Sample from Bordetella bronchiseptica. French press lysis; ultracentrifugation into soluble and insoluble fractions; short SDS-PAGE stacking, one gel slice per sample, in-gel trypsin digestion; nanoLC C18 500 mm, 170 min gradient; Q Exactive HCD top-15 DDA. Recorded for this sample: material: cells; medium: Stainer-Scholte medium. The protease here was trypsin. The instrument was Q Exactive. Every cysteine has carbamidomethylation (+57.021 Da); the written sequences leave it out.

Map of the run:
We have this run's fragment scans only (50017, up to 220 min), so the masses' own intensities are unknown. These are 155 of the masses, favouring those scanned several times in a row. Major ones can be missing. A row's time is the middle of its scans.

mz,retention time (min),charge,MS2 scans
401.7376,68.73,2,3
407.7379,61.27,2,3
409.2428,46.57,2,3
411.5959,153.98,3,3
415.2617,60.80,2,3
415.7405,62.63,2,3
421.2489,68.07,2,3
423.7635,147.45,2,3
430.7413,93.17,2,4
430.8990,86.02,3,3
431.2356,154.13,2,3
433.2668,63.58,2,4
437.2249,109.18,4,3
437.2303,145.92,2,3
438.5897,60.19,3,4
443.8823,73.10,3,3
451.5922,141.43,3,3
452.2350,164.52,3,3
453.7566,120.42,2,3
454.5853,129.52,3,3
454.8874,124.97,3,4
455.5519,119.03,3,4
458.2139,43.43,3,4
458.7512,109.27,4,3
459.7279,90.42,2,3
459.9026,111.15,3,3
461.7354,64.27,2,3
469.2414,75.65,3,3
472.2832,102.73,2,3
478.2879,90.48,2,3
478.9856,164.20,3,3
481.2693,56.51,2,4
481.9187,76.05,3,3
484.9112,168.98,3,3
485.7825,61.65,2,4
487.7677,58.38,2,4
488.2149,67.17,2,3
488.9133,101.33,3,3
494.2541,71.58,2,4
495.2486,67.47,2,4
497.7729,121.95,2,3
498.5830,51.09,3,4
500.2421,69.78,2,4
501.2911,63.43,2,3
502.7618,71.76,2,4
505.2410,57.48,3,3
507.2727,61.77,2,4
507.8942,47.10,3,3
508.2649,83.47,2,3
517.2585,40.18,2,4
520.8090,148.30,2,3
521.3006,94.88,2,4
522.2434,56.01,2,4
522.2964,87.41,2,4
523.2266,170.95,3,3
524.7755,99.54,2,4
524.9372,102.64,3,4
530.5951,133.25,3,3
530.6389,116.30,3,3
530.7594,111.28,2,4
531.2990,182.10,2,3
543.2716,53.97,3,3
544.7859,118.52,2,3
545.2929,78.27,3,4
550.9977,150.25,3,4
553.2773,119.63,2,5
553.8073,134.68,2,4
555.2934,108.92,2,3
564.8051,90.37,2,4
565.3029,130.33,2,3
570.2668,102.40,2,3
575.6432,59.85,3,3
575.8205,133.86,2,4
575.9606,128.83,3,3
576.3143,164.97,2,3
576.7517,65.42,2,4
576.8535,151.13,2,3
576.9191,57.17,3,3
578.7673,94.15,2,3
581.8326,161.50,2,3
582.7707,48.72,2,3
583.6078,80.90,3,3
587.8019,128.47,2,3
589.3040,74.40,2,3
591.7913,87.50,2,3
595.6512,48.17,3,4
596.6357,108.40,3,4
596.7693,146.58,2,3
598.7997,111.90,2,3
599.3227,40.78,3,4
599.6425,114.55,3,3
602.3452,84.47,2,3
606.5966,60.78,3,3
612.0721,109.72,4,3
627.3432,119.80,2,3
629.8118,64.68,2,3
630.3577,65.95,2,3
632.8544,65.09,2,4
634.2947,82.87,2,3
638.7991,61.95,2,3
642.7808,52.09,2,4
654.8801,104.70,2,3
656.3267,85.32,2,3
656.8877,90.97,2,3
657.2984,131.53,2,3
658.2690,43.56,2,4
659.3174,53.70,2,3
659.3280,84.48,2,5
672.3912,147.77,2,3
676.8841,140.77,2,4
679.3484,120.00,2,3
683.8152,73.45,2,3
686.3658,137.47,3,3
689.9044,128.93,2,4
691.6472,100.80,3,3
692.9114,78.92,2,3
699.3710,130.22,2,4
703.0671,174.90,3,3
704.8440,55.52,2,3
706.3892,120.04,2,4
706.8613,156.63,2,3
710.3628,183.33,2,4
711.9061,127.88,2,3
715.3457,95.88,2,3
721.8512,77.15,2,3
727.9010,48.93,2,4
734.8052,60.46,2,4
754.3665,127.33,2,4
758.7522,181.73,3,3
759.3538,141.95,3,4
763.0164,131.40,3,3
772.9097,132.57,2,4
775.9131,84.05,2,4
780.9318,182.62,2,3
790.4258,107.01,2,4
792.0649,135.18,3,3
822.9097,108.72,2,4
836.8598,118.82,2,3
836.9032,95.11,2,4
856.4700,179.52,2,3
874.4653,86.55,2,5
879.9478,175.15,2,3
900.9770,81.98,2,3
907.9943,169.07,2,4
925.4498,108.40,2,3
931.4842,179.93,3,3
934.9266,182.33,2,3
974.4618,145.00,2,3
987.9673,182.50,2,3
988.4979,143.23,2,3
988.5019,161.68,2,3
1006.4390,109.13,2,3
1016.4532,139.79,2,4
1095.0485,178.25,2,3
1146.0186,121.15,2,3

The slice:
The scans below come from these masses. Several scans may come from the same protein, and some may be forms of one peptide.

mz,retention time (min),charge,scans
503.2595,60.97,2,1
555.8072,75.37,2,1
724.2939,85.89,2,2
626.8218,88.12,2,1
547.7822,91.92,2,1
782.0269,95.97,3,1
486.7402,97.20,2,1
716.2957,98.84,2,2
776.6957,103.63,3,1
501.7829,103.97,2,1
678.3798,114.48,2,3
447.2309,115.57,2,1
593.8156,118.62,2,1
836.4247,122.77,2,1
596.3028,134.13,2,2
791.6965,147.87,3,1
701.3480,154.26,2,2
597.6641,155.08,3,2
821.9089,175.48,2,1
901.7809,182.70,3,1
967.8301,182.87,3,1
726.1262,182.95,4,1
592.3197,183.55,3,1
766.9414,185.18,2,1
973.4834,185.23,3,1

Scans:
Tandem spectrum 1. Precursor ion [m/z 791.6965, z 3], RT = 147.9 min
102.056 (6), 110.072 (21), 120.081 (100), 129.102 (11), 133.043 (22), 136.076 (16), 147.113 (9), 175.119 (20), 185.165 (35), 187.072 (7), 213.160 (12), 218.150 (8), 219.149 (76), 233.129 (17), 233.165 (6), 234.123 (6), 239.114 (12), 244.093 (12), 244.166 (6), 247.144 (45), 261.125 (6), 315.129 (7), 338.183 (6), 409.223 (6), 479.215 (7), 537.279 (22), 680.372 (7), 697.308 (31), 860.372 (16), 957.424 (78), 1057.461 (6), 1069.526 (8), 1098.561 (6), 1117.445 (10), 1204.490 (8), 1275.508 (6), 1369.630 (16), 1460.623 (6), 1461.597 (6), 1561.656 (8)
Peptide call: VFLDVTHTGQASCPYCGAAYR [very strong, 99%]
Fragment matches:
imm. H 110.072
imm. F 120.081
imm. C(cam) 133.043
imm. Y 136.076
y1 175.119
a2 219.149
internal PY-28 233.129
internal TH 239.114
b2 247.144
internal PY 261.125
y2 338.183
y3 409.223
y8(2+) 479.215
y5 537.279
y6 697.308
y7 860.372
y8 957.424
b10 1098.561
y9 1117.445
y10 1204.490
y14 1561.656

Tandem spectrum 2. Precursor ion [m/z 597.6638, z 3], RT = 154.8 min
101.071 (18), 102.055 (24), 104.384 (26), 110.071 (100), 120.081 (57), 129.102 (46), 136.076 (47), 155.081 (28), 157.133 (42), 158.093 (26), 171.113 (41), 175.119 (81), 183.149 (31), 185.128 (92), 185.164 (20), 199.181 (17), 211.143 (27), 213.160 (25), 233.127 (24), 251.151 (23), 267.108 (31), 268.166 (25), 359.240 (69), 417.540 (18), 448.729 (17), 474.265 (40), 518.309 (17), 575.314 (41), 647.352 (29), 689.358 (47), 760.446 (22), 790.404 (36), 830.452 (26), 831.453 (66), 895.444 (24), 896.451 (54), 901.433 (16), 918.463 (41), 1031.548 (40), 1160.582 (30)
Peptide call: IGPLLHELGATNTDLAR [very strong, 99%]
Fragment matches:
imm. E 102.055
imm. H 110.071
internal GP 155.081
internal LA-28 157.133
y1-17 158.093
b2 171.113
y1 175.119
internal PL-28 183.149
internal LA 185.128
internal PL 211.143
internal LH 251.151
internal HE 267.108
b3 268.166
y3 359.240
y4 474.265
y5 575.314
y6 689.358
y7 790.404
y9-17 901.433
y9 918.463
y10 1031.548
y11 1160.582

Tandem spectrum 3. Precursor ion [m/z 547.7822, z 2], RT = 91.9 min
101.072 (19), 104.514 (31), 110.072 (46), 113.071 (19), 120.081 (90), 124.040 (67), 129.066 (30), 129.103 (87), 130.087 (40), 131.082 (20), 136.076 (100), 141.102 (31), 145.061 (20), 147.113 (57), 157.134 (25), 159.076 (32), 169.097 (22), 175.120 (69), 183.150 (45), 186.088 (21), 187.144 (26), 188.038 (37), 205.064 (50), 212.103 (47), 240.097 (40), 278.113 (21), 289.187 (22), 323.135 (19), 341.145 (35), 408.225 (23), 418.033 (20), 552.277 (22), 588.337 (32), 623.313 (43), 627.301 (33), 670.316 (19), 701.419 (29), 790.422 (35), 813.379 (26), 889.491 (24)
Peptide call: APLWSMHPR [moderate, 65%]; alternatively none of these [very weak, 35%]
Fragment matches:
imm. H 110.072
a2 141.102
b2 169.097
y1 175.120
y5 627.301
y6 813.379

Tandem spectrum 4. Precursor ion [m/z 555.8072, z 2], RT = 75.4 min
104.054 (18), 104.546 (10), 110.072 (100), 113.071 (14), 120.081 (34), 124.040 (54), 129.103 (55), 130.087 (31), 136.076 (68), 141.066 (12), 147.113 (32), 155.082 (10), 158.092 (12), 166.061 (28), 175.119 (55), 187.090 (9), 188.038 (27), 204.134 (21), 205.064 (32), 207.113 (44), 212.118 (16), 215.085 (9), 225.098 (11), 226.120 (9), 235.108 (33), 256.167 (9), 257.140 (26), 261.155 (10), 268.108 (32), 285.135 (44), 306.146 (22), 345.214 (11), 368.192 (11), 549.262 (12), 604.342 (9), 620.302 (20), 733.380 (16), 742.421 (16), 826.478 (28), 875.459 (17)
Peptide call: FHPGVNVGVGK [moderate, 70%]; alternatively none of these [very weak, 30%]
Fragment matches:
imm. H 110.072
imm. F 120.081
y1-18 129.103
y1-17 130.087
y1 147.113
y2 204.134
internal VGV 256.167
a2 257.140
b2 285.135
internal PGVN 368.192
b7-18 733.380
y9 826.478
Probably co-isolated: AYAALATSADR [z=2] - y1 175.119, b2 235.108, b3 306.146, y5 549.262, y6 620.302, y9 875.459

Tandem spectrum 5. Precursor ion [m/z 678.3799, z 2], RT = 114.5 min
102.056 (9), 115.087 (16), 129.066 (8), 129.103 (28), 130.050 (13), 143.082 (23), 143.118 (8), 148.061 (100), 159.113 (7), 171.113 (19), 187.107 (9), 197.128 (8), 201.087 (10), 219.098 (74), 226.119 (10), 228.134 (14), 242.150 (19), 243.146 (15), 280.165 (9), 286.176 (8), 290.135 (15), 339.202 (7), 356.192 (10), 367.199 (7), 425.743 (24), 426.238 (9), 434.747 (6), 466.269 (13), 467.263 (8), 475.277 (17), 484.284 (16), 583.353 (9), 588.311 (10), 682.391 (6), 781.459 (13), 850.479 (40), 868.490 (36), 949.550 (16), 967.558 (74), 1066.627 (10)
Peptide call: GALNKPTVSVVAAE [very strong, 99%]
Fragment matches:
imm. E 102.056
internal AA-28 115.087
b2 129.066
y1-18 130.050
internal AA 143.082
internal VA-28 143.118
y1 148.061
internal VS-28 159.113
internal VA 171.113
internal VS 187.107
y2-18 201.087
y2 219.098
internal LN 228.134
b3 242.150
internal NK 243.146
internal VSV 286.176
y3 290.135
b4 356.192
b9-18(2+) 425.743
b9-17(2+) 426.238
b9(2+) 434.747
b5-17 467.263
b10-18(2+) 475.277
b5 484.284
b7 682.391
b8 781.459
b9-18 850.479
b9 868.490
b10-18 949.550
b10 967.558
b11 1066.627

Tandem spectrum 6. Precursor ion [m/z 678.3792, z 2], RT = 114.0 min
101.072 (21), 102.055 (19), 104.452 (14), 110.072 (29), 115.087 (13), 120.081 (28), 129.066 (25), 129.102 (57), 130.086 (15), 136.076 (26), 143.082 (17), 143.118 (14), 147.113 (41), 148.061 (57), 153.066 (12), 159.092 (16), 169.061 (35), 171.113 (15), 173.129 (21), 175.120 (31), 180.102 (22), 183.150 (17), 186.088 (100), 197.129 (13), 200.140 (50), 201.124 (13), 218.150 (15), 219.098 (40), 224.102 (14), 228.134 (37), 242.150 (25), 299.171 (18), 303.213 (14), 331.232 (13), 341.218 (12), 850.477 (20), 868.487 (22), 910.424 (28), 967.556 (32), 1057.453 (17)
The same precursor as scan 5. Shared peaks include scan 5's b2, b3, b9, b10, y1 and y2.
Peptide call: GALNKPTVSVVAAE [strong, 90%]
Fragment matches:
a2 101.072
imm. E 102.055
b2 129.066
y1 148.061
y2 219.098
b3 242.150
internal ALN 299.171
internal VVAA 341.218
b9-18 850.477
b9 868.487
b10 967.556

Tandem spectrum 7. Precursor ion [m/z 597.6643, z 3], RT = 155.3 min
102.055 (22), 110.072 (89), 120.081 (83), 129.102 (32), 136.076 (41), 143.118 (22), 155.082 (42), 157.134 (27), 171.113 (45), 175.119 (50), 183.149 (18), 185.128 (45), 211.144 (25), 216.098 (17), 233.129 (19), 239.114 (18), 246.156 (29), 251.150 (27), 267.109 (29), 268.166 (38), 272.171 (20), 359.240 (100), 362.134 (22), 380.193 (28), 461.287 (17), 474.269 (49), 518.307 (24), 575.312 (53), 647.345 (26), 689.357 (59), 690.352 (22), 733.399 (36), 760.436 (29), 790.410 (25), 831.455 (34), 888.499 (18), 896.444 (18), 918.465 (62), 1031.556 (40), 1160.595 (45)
The same precursor as scan 2. Recurring here: scan 2's y3, y4, y5, y6, y7, y9, y10 and y11.
Peptide call: IGPLLHELGATNTDLAR [very strong, 99%]
Fragment matches:
imm. E 102.055
imm. H 110.072
a2 143.118
internal GP 155.082
internal LA-28 157.134
b2 171.113
y1 175.119
internal PL-28 183.149
internal LA 185.128
internal PL 211.144
internal TN 216.098
internal HE-28 239.114
y2 246.156
internal LH 251.150
internal HE 267.109
b3 268.166
y3 359.240
internal LHE 380.193
internal PLLH 461.287
y4 474.269
y5 575.312
y6 689.357
b7 760.436
y7 790.410
y9 918.465
y10 1031.556
y11 1160.595

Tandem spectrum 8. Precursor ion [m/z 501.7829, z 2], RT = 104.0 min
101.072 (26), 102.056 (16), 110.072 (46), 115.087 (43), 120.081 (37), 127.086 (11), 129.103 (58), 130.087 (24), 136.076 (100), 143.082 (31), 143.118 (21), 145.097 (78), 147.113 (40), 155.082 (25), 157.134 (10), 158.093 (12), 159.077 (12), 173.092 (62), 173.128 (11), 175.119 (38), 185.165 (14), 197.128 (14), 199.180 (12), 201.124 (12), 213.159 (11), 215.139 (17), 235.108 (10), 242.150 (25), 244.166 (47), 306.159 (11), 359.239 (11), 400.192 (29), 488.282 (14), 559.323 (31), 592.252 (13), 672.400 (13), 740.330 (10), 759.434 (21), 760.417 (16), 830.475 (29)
Peptide call: TAASIAEALR [very strong, 99%]
Fragment matches:
imm. E 102.056
a2 145.097
b2-18 155.082
y1-17 158.093
b2 173.092
y1 175.119
y3 359.239
y4 488.282
y5 559.323
y6 672.400
y7 759.434
y8 830.475

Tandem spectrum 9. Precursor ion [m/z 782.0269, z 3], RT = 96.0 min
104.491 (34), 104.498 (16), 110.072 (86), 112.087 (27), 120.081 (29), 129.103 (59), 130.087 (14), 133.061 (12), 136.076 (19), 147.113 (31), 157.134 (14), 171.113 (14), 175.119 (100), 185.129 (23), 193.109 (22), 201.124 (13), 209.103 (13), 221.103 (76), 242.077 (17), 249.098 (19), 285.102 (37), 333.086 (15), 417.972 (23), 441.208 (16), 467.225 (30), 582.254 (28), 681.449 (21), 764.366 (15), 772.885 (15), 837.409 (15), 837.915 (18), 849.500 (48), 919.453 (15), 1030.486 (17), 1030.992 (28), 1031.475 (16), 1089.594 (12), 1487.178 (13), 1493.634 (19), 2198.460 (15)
Peptide call: M(+15.99)HGDVDHASEAVLIRDDYER [strong, 90%]
Fragment matches:
imm. H 110.072
imm. R-17 112.087
imm. Y 136.076
y1 175.119
b2-64 221.103
b2 285.102
y3 467.225
y4 582.254
y14(2+) 837.409
y14(2+) iso1 837.915
y18(2+) 1030.486
y18(2+) iso1 1030.992

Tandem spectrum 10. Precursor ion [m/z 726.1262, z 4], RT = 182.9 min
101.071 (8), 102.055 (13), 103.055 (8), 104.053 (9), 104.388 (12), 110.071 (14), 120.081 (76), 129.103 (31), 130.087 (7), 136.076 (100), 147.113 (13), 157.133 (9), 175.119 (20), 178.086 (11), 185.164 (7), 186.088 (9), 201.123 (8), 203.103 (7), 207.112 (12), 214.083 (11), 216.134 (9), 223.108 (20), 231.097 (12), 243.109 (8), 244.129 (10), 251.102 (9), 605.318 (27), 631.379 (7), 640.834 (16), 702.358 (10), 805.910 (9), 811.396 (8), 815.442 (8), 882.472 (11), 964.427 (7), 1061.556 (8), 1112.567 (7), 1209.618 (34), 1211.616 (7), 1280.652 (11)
Peptide call: SKLNQMLVTEFSSGVAPTENHEILTR [strong, 90%]
Fragment matches:
imm. Q 101.071
imm. E 102.055
imm. M 104.053
imm. H 110.071
imm. F 120.081
y1 175.119
internal VT 201.123
internal TE-28 203.103
b2 216.134
internal TE 231.097
internal NQ 243.109
internal SGV 244.129
y10(2+) 605.318
y5 631.379
y11(2+) 640.834
b6 702.358
y15(2+) 805.910
b7 815.442
y7 882.472
y9 1112.567
y10 1209.618
y11 1280.652

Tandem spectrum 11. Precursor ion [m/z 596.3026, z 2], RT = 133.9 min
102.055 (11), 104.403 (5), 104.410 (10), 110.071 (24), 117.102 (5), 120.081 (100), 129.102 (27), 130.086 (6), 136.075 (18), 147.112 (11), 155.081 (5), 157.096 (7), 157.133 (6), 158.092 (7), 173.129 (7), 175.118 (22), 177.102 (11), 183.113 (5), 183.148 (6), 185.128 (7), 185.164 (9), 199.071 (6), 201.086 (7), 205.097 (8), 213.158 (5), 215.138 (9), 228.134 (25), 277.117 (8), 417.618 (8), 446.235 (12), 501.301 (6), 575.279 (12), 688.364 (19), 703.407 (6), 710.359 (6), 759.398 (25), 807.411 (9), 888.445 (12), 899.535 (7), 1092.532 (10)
Peptide call: VGFEAIEAAER [very strong, 99%]
Fragment matches:
imm. E 102.055
imm. F 120.081
a2 129.102
b2 157.096
internal AI-28 157.133
y1-17 158.092
y1 175.118
internal GF-28 177.102
internal AI 185.128
internal EA 201.086
internal GF 205.097
internal FE 277.117
y4 446.235
y5 575.279
y6 688.364
y7 759.398
b9 888.445
y10 1092.532

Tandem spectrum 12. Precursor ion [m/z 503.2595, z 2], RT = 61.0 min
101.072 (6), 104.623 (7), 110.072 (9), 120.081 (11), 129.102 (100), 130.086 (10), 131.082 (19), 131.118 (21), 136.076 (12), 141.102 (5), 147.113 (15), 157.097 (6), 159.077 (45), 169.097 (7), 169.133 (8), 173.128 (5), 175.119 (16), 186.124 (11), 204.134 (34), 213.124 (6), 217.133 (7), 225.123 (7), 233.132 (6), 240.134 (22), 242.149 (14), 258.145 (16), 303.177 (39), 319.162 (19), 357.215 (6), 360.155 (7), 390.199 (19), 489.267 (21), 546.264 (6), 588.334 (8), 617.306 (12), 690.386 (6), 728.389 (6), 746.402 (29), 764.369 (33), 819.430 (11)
Peptide call: IQFAQDQR [very strong, 99%]
Fragment matches:
imm. Q 101.072
imm. F 120.081
y1 175.119
b2-17 225.123
b2 242.149
y2 303.177
y4 546.264
y5 617.306
y6 764.369
Probably co-isolated: TGVGTVVADGK [z=2] - y1 147.113, b2 159.077, y2 204.134, b3 258.145, y3 319.162, y4 390.199, y5 489.267, y6 588.334, y8 746.402

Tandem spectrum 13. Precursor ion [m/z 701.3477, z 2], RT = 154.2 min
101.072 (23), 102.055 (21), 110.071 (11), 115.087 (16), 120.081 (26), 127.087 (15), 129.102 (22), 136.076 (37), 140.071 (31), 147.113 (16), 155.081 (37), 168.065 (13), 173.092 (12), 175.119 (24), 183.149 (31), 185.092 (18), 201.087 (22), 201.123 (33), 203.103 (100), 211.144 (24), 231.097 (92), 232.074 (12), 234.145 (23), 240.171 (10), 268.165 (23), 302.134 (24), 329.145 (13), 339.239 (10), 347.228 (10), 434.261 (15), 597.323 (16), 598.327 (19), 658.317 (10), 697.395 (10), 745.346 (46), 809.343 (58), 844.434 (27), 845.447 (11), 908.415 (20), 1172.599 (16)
Peptide call: TEAEQFVYSLSK [very strong, 99%]
Fragment matches:
imm. Q 101.072
imm. E 102.055
imm. F 120.081
y1-18 129.102
imm. Y 136.076
y1 147.113
a2 203.103
b2 231.097
y2 234.145
b3 302.134
internal AEQ 329.145
y3 347.228
y4 434.261
y5 597.323

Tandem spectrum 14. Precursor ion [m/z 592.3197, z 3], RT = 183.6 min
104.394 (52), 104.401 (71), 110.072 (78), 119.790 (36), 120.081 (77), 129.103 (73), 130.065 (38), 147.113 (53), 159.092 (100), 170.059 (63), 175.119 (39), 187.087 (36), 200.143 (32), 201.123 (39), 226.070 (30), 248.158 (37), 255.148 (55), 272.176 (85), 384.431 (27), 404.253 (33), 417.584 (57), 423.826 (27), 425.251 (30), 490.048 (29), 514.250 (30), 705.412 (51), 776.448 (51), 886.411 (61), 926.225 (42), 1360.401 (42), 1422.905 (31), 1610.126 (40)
Peptide call: GFHATSLGDIATSLGVTK [strong, 90%]
Fragment matches:
imm. H 110.072
imm. F 120.081
y1-18 129.103
y1 147.113
b2-18 187.087
y2 248.158
y4 404.253
b5 514.250
y7 705.412
y8 776.448
b9 886.411

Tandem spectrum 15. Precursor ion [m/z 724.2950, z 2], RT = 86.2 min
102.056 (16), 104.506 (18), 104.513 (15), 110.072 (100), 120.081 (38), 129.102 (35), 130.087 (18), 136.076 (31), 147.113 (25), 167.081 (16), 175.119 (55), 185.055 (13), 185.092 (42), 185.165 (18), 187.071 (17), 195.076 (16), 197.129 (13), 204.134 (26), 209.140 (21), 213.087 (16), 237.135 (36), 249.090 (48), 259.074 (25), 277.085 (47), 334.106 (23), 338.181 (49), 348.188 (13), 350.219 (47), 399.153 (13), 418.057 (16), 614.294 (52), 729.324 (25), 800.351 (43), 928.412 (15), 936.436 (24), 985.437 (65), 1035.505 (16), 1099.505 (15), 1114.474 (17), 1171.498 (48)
Peptide call: M(+15.99)EGEGQADFEYR [very strong, 99%]
Fragment matches:
imm. E 102.056
imm. F 120.081
imm. Y 136.076
y1 175.119
internal EG 187.071
b2-64 213.087
a2 249.090
b2-18 259.074
b2 277.085
b3 334.106
y2 338.181
b4-64 399.153
y4 614.294
y5 729.324
y6 800.351
y7 928.412
y8 985.437
y9 1114.474
y10 1171.498

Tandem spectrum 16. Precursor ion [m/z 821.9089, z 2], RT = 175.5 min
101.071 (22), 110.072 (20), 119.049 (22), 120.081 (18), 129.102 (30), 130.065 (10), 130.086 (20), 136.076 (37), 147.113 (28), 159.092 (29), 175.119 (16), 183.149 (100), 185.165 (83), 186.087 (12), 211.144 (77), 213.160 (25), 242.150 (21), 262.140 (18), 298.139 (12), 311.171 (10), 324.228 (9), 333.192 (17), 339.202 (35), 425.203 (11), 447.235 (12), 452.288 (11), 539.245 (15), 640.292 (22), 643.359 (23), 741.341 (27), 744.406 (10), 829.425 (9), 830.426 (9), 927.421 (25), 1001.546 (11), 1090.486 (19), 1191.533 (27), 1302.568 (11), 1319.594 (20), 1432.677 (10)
Peptide call: LPIQTYWTTNYDK [very strong, 99%]
Fragment matches:
imm. Q 101.071
y1-18 129.102
y1-17 130.086
imm. Y 136.076
y1 147.113
imm. W 159.092
a2 183.149
b2 211.144
internal IQ 242.150
y2 262.140
b3 324.228
internal PIQ 339.202
y3 425.203
b4 452.288
y4 539.245
y5 640.292
y6 741.341
y7 927.421
y8 1090.486
y9 1191.533
y10-17 1302.568
y10 1319.594
y11 1432.677

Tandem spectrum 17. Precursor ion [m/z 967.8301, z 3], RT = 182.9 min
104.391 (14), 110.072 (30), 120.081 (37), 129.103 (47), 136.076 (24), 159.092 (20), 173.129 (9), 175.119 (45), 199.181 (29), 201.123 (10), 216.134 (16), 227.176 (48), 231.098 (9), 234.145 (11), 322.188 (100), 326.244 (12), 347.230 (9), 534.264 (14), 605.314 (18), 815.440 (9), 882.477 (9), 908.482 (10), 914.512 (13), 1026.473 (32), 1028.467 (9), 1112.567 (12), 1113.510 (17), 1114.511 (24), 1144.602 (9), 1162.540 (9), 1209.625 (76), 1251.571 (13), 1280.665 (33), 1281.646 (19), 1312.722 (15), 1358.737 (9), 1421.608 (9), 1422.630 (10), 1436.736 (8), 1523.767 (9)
Same neutral mass as scan 10, in a different charge state and at about the same time. Shared peaks include scan 10's b2, b7, y1, y7, y9, y10, y10(2+) and y11.
Peptide call: SKLNQMLVTEFSSGVAPTENHEILTR [strong, 90%]
Fragment matches:
imm. H 110.072
imm. F 120.081
y1 175.119
b2 216.134
y10(2+) 605.314
b7 815.440
y7 882.477
b8 914.512
y9 1112.567
b10 1144.602
y10 1209.625
y11 1280.665
y13 1436.736
y14 1523.767

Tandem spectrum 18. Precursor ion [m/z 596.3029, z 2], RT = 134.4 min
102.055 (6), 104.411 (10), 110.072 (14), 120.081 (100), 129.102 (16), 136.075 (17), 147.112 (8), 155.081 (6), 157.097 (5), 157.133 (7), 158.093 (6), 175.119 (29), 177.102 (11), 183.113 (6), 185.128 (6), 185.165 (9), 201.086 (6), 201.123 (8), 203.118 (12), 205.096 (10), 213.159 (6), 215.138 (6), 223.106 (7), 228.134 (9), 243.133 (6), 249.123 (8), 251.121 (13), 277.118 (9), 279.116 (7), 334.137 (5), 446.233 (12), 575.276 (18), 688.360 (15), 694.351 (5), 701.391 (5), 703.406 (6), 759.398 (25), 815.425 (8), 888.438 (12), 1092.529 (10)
Same precursor as scan 11. The peaks in common include that scan's b2, b9, y1, y4, y5, y6, y7 and y10.
Peptide call: VGFEAIEAAER [very strong, 99%]
Fragment matches:
imm. E 102.055
imm. F 120.081
a2 129.102
b2 157.097
internal AI-28 157.133
y1-17 158.093
y1 175.119
internal GF-28 177.102
internal AI 185.128
internal EA 201.086
internal GF 205.096
internal IE-28 215.138
internal IE 243.133
internal FE-28 249.123
internal FE 277.118
internal GFE 334.137
y4 446.233
y5 575.276
y6 688.360
y7 759.398
b9 888.438
y10 1092.529

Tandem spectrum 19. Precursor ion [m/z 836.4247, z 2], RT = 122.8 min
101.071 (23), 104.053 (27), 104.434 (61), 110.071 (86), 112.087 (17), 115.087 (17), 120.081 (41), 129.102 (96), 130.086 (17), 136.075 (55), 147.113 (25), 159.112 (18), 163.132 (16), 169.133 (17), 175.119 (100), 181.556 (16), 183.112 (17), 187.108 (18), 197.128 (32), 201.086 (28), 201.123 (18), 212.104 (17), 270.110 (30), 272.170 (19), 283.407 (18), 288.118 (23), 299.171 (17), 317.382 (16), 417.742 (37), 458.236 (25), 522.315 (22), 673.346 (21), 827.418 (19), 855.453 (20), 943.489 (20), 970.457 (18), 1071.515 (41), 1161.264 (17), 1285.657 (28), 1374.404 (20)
Peptide call: AESVTIESTMTPLHR [strong, 90%]
Fragment matches:
imm. M 104.053
imm. H 110.071
imm. R-17 112.087
y1 175.119
b2 201.086
b3-18 270.110
b3 288.118
y4 522.315
prec-18(2+) 827.418
y7 855.453
y9 1071.515
y11 1285.657

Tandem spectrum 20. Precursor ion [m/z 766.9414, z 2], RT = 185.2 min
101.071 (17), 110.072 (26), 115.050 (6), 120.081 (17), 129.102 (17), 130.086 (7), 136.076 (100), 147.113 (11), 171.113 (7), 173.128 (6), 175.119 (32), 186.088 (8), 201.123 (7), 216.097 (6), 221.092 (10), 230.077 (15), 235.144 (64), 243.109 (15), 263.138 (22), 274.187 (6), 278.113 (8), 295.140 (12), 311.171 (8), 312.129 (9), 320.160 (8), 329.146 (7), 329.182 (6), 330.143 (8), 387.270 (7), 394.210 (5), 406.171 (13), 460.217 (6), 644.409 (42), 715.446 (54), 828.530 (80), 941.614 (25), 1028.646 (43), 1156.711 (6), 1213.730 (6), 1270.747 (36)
Peptide call: VYGGQSILAGSIIVR [very strong, 99%]
Fragment matches:
imm. Q 101.071
internal GG 115.050
imm. Y 136.076
internal SI-28 173.128
y1 175.119
internal GQ 186.088
internal SI 201.123
internal QS 216.097
internal YG 221.092
a2 235.144
internal GGQ 243.109
b2 263.138
y2 274.187
internal YGG 278.113
internal QSI-18 311.171
b3 320.160
internal QSI 329.182
internal GGQS 330.143
y3 387.270
internal YGGQ 406.171
y6 644.409
y7 715.446
y8 828.530
y9 941.614
y10 1028.646
y11 1156.711
y12 1213.730
y13 1270.747

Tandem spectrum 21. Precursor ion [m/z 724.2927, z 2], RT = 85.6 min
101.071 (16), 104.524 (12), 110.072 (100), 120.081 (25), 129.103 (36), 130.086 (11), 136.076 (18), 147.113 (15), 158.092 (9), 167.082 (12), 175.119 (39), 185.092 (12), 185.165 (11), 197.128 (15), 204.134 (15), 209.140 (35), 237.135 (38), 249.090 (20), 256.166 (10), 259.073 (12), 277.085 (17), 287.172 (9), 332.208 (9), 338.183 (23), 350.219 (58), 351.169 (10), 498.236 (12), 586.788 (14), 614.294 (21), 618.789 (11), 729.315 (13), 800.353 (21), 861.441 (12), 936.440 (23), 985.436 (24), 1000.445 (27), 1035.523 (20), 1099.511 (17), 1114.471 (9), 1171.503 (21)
Same precursor as scan 15. Recurring here: that scan's y1, y2, y4, y5, y6, y8, y9 and y10.
Peptide call: M(+15.99)EGEGQADFEYR [very strong, 99%]
Fragment matches:
imm. Q 101.071
imm. F 120.081
imm. Y 136.076
y1-17 158.092
y1 175.119
a2 249.090
b2-18 259.073
b2 277.085
y2 338.183
y4 614.294
y5 729.315
y6 800.353
y8 985.436
y9 1114.471
y10 1171.503
Probably co-isolated: IVHVDATSQFM(+15.99)GK [z=2] - y1 147.113, y2 204.134, b3 350.219, y3 351.169, y4 498.236, y9 1000.445, y10 1099.511

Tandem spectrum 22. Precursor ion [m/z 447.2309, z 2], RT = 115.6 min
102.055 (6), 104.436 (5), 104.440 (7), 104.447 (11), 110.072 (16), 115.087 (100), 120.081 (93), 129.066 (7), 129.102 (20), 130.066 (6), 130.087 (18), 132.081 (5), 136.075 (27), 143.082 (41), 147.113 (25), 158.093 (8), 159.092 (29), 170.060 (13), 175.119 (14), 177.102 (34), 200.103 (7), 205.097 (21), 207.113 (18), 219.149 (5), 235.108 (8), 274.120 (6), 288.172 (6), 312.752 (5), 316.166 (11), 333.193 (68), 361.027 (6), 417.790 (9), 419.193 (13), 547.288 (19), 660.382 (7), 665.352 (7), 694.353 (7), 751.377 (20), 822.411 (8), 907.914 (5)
Peptide call: AAGFVDWK [very strong, 99%]
Fragment matches:
a2 115.087
imm. F 120.081
internal AG 129.066
y1-18 129.102
y1-17 130.087
b2 143.082
y1 147.113
imm. W 159.092
internal GF-28 177.102
b3 200.103
internal GF 205.097
y2-17 316.166
y2 333.193
internal GFVD 419.193
y4 547.288
y5 694.353
y6 751.377
y7 822.411

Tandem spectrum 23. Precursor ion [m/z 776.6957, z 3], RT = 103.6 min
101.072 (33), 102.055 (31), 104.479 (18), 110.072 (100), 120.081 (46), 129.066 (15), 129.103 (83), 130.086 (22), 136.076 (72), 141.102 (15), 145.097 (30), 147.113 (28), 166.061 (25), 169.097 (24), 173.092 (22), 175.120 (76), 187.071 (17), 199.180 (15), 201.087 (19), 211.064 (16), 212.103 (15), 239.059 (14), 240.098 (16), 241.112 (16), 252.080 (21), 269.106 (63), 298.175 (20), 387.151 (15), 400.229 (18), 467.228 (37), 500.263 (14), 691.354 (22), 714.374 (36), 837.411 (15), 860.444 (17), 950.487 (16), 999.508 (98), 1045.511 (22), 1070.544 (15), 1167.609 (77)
Relative to scan 9, this peptide measures about 15.99 Da lighter. The peaks in common include that scan's y1, y3 and y14(2+). Moved by the same mass: scan 9's b2 to 269.106.
Peptide call: MHGDVDHASEAVLIRDDYER [weak, 60%]; alternatively none of these [weak, 40%]
Fragment matches:
imm. E 102.055
imm. H 110.072
imm. Y 136.076
y1 175.120
a2 241.112
b2 269.106
internal GDVD 387.151
y3 467.228
y14(2+) 837.411

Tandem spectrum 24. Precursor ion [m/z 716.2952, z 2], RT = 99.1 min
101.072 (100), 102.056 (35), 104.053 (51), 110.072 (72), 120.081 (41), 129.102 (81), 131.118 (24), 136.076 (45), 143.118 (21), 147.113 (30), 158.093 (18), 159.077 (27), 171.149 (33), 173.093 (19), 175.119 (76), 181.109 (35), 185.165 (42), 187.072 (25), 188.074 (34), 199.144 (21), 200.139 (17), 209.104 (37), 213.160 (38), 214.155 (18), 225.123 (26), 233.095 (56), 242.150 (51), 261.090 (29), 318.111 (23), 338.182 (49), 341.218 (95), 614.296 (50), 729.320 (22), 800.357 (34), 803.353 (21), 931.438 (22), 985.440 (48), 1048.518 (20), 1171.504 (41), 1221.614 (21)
Relative to scan 21, this peptide measures about 15.99 Da lighter. The peaks in common include that scan's y1, y2, y4, y5, y6, y8 and y10. Shifted by that mass: that scan's b2 to 261.090.
Peptide call: MEGEGQADFEYR [very strong, 99%]
Fragment matches:
imm. Q 101.072
imm. E 102.056
imm. M 104.053
imm. F 120.081
imm. Y 136.076
y1-17 158.093
y1 175.119
a2 233.095
b2 261.090
b3 318.111
y2 338.182
y4 614.296
y5 729.320
y6 800.357
y8 985.440
y10 1171.504

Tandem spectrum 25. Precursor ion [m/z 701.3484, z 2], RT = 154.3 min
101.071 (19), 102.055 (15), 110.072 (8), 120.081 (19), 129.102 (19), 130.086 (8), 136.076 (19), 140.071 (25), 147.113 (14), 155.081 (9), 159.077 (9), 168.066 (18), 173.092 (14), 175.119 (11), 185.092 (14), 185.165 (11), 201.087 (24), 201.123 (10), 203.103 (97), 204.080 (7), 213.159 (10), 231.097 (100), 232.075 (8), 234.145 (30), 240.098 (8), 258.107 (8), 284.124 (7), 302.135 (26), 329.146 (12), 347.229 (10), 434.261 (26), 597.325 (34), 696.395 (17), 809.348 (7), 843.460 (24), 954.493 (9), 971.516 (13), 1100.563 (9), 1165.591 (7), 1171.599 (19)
Same precursor as scan 13 and at about the same time. Recurring here: scan 13's b2, b3, y1, y2, y3, y4 and y5.
Peptide call: TEAEQFVYSLSK [very strong, 99%]
Fragment matches:
imm. Q 101.071
imm. E 102.055
imm. F 120.081
y1-18 129.102
y1-17 130.086
imm. Y 136.076
y1 147.113
internal EA-28 173.092
internal EA 201.087
internal SL 201.123
a2 203.103
b2 231.097
y2 234.145
internal EQ-18 240.098
internal EQ 258.107
b3-18 284.124
b3 302.135
internal AEQ 329.146
y3 347.229
y4 434.261
y5 597.325
y6 696.395
y7 843.460
y8-17 954.493
y8 971.516
y9 1100.563
y10 1171.599

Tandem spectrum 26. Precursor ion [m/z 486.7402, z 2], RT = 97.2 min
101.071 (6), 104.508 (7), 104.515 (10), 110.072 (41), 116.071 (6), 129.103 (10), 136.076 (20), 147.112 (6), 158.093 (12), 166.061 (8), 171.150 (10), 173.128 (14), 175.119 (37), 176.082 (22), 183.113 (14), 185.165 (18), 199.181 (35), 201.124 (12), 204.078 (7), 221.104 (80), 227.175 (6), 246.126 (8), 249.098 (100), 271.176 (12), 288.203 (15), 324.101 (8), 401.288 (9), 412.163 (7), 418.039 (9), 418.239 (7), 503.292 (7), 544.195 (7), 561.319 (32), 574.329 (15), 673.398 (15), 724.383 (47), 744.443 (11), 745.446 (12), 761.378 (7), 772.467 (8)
Peptide call: (-17.03)-QHYCILR [very strong, 99%]
Fragment matches:
imm. Q 101.071
imm. H 110.072
imm. Y 136.076
y1-17 158.093
y1 175.119
internal IL-28 199.181
a2 221.104
internal IL 227.175
b2 249.098
y2-17 271.176
y2 288.203
internal YC 324.101
y3 401.288
b3 412.163
y4 561.319
y5 724.383
Probably co-isolated: VTVVATGLGR [z=2] - b2 201.124, y5 503.292, y6 574.329, y7 673.398, y8 772.467

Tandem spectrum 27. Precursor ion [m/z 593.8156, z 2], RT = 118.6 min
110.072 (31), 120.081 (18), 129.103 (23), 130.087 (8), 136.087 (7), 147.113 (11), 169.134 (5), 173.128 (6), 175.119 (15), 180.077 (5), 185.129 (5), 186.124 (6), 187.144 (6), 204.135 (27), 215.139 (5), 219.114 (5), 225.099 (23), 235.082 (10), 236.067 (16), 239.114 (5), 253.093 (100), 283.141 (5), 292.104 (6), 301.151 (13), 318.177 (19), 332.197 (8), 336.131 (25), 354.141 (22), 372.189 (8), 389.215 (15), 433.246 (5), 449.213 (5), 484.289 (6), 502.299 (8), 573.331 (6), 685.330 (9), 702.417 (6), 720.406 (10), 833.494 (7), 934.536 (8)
Peptide call: DHTLFALANGK [very strong, 99%]
Fragment matches:
imm. H 110.072
imm. F 120.081
y1-18 129.103
y1-17 130.087
y1 147.113
internal AL 185.129
y2-18 186.124
internal TL-28 187.144
y2 204.135
internal TL 215.139
internal FA 219.114
a2 225.099
b2-18 235.082
internal HT 239.114
b2 253.093
y3-17 301.151
y3 318.177
internal LFA 332.197
b3-18 336.131
b3 354.141
y4-17 372.189
y4 389.215
internal TLFA 433.246
b4-18 449.213
y5 502.299
y6 573.331
b6 685.330
y7 720.406
y8 833.494
y9 934.536

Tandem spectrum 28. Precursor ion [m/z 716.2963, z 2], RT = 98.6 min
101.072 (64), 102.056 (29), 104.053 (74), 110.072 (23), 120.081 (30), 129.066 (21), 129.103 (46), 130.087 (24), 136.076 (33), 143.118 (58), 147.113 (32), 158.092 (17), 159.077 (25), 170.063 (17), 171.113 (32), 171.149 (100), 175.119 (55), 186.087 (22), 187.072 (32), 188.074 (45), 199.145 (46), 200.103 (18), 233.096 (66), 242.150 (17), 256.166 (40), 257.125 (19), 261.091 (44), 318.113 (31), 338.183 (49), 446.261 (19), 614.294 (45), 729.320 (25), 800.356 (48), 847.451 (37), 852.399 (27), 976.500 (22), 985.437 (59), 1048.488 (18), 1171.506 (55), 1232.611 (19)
Same precursor as scan 24. Shared peaks include scan 24's b3, y1, y2, y4, y5, y6, y8 and y10.
Peptide call: MEGEGQADFEYR [very strong, 99%]
Fragment matches:
imm. Q 101.072
imm. E 102.056
imm. M 104.053
imm. F 120.081
imm. Y 136.076
y1-17 158.092
internal EG-28 159.077
y1 175.119
internal GQ 186.087
internal EG 187.072
internal QA 200.103
a2 233.096
internal GQA 257.125
b2 261.091
b3 318.113
y2 338.183
y4 614.294
y5 729.320
y6 800.356
y8 985.437
y10 1171.506

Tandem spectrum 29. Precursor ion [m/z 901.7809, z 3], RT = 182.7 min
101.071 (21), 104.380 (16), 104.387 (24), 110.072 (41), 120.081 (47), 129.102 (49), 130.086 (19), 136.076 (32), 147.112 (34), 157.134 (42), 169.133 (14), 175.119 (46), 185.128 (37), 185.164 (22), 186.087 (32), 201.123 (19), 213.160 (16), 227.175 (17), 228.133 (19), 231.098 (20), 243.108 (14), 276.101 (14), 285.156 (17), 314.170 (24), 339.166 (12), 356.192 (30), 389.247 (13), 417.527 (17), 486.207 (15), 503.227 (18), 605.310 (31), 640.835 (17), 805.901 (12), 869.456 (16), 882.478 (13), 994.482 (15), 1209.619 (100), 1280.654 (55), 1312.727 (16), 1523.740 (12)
Peptide call: LNQM(+15.99)LVTEFSSGVAPTENHEILTR with an M+1 precursor [strong, 90%]
Fragment matches:
imm. Q 101.071
imm. H 110.072
imm. F 120.081
y1 175.119
internal LV-28 185.164
internal VT 201.123
internal LV 213.160
internal IL 227.175
b2 228.133
internal TE 231.098
internal NQ 243.108
internal QM(+15.99) 276.101
b3-17 339.166
b3 356.192
y3 389.247
b4-17 486.207
b4 503.227
y10(2+) 605.310
y11(2+) 640.835
y15(2+) 805.901
y7 882.478
y18(2+) 994.482
y10 1209.619
y11 1280.654

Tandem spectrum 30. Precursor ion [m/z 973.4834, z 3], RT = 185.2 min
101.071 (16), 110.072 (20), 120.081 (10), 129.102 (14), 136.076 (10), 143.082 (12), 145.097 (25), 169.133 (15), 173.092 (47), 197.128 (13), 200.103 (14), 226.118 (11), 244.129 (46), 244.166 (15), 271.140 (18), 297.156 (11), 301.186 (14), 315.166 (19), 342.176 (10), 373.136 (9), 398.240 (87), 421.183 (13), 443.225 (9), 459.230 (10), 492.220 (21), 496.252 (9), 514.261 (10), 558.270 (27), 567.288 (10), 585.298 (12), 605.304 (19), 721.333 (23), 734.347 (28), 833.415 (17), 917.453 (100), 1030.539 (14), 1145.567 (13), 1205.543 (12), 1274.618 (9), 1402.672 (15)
Peptide call: TAAAQAAVPAHDAIEVGAEDLPVYCPGPK [very strong, 99%]
Fragment matches:
imm. Q 101.071
imm. H 110.072
y1-18 129.102
imm. Y 136.076
internal AA 143.082
a2 145.097
internal VP-28 169.133
b2 173.092
internal VP 197.128
internal AQ 200.103
b3-18 226.118
b3 244.129
y2 244.166
internal AAQ 271.140
b4-18 297.156
y3 301.186
b4 315.166
internal AAAQ 342.176
internal GAED 373.136
y4 398.240
internal PAHD 421.183
b5 443.225
y8(2+) 459.230
internal PAHDA 492.220
b6-18 496.252
b6 514.261
y5 558.270
b7-18 567.288
b7 585.298
internal PAHDAI 605.304
y6 721.333
y8 917.453
y9 1030.539
y10 1145.567
y11 1274.618
y13 1402.672

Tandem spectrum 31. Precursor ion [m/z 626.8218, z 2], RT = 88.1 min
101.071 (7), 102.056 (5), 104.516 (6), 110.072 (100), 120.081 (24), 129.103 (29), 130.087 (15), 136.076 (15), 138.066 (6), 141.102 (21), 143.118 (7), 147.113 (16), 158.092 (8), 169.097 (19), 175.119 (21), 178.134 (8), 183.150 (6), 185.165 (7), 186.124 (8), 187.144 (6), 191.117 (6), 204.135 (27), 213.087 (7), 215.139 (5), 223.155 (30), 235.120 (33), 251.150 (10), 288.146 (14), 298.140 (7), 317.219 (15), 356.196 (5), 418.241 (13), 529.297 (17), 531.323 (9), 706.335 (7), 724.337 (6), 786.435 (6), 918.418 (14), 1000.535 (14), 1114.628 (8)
Peptide call: HPAEAFAPDIGK [strong, 90%]
Fragment matches:
imm. E 102.056
imm. H 110.072
imm. F 120.081
y1-18 129.103
y1-17 130.087
internal PA-28 141.102
y1 147.113
internal PA 169.097
y2-18 186.124
y2 204.135
internal PD 213.087
b2 235.120
b3-18 288.146
internal PAE 298.140
y3 317.219
y5 529.297
b7-18 706.335
b7 724.337
b9-18 918.418

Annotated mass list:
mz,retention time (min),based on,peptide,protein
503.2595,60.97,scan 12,IQFAQDQR,NAD(+) hydrolase ThsA (A0A0H3LPW0)
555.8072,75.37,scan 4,FHPGVNVGVGK (uncertain),"rpmA, if the peptide is right"
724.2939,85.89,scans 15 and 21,M(+15.99)EGEGQADFEYR,NAD(+) hydrolase ThsA (A0A0H3LPW0)
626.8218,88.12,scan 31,HPAEAFAPDIGK,"Transcriptional regulator, TetR family (A0ABR4RLB1)"
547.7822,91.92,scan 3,APLWSMHPR (uncertain),"Zinc-finger domain protein (A0ABR4RB12), if the peptide is right"
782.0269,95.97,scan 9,M(+15.99)HGDVDHASEAVLIRDDYER,NAD(+) hydrolase ThsA (A0A0H3LPW0)
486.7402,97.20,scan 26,(-17.03)-QHYCILR,NAD(+) hydrolase ThsA (A0A0H3LPW0)
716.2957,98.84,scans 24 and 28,MEGEGQADFEYR,NAD(+) hydrolase ThsA (A0A0H3LPW0)
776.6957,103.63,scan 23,MHGDVDHASEAVLIRDDYER (uncertain),"NAD(+) hydrolase ThsA (A0A0H3LPW0), if the peptide is right"
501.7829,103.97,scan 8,TAASIAEALR,Photosynthetic apparatus regulatory protein RegA (A0ABR4RE45)
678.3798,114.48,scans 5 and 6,GALNKPTVSVVAAE,rpmA
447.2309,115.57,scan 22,AAGFVDWK,NAD(+) hydrolase ThsA (A0A0H3LPW0)
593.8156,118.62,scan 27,DHTLFALANGK,rpmA
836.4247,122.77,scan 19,AESVTIESTMTPLHR,Photosynthetic apparatus regulatory protein RegA (A0ABR4RE45)
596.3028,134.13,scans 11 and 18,VGFEAIEAAER,"Transcriptional regulator, TetR family (A0ABR4RLB1)"
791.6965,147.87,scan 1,VFLDVTHTGQASCPYCGAAYR,Zinc-finger domain protein (A0ABR4RB12)
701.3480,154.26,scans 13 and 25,TEAEQFVYSLSK,NAD(+) hydrolase ThsA (A0A0H3LPW0)
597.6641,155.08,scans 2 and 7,IGPLLHELGATNTDLAR,NAD(+) hydrolase ThsA (A0A0H3LPW0)
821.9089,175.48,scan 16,LPIQTYWTTNYDK,NAD(+) hydrolase ThsA (A0A0H3LPW0)
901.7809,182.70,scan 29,LNQM(+15.99)LVTEFSSGVAPTENHEILTR with an M+1 precursor,NAD(+) hydrolase ThsA (A0A0H3LPW0)
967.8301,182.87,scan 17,SKLNQMLVTEFSSGVAPTENHEILTR,NAD(+) hydrolase ThsA (A0A0H3LPW0)
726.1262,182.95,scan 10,SKLNQMLVTEFSSGVAPTENHEILTR,NAD(+) hydrolase ThsA (A0A0H3LPW0)
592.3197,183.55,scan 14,GFHATSLGDIATSLGVTK,"Transcriptional regulator, TetR family (A0ABR4RLB1)"
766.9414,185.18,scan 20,VYGGQSILAGSIIVR,rpmA
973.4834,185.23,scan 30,TAAAQAAVPAHDAIEVGAEDLPVYCPGPK,Zinc-finger domain protein (A0ABR4RB12)

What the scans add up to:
- Scans 1 and 30: 2 peptides of Zinc-finger domain protein (L490_3804, A0ABR4RB12). These scans cover residues 2-30 and 40-60 of its 70 residues. Scan 3 may belong here too.
- Scans 2, 7, 9, 10, 12, 13, 15, 16, 17, 21, 22, 24, 25, 26, 28 and 29: 10 peptides of NAD(+) hydrolase ThsA (BB0483, A0A0H3LPW0). These scans cover residues 32-39, 75-113, 149-168, 210-224, 229-240, 298-309 and 449-465 of its 477 residues. Scan 23 may belong here too.
- Scans 5, 6, 20 and 27: 3 peptides of Large ribosomal subunit protein bL27 (rpmA, Q7WQL7). These scans cover residues 25-39, 56-66 and 73-86 of its 86 residues. Scan 4 may belong here too.
- Scans 8 and 19: 2 peptides of Photosynthetic apparatus regulatory protein RegA (L490_1043, A0ABR4RE45). These scans cover residues 33-42 and 122-136 of its 184 residues.
- Scans 11, 14, 18 and 31: 3 peptides of Transcriptional regulator, TetR family (L490_4523, A0ABR4RLB1). These scans cover residues 27-44, 68-78 and 195-206 of its 210 residues.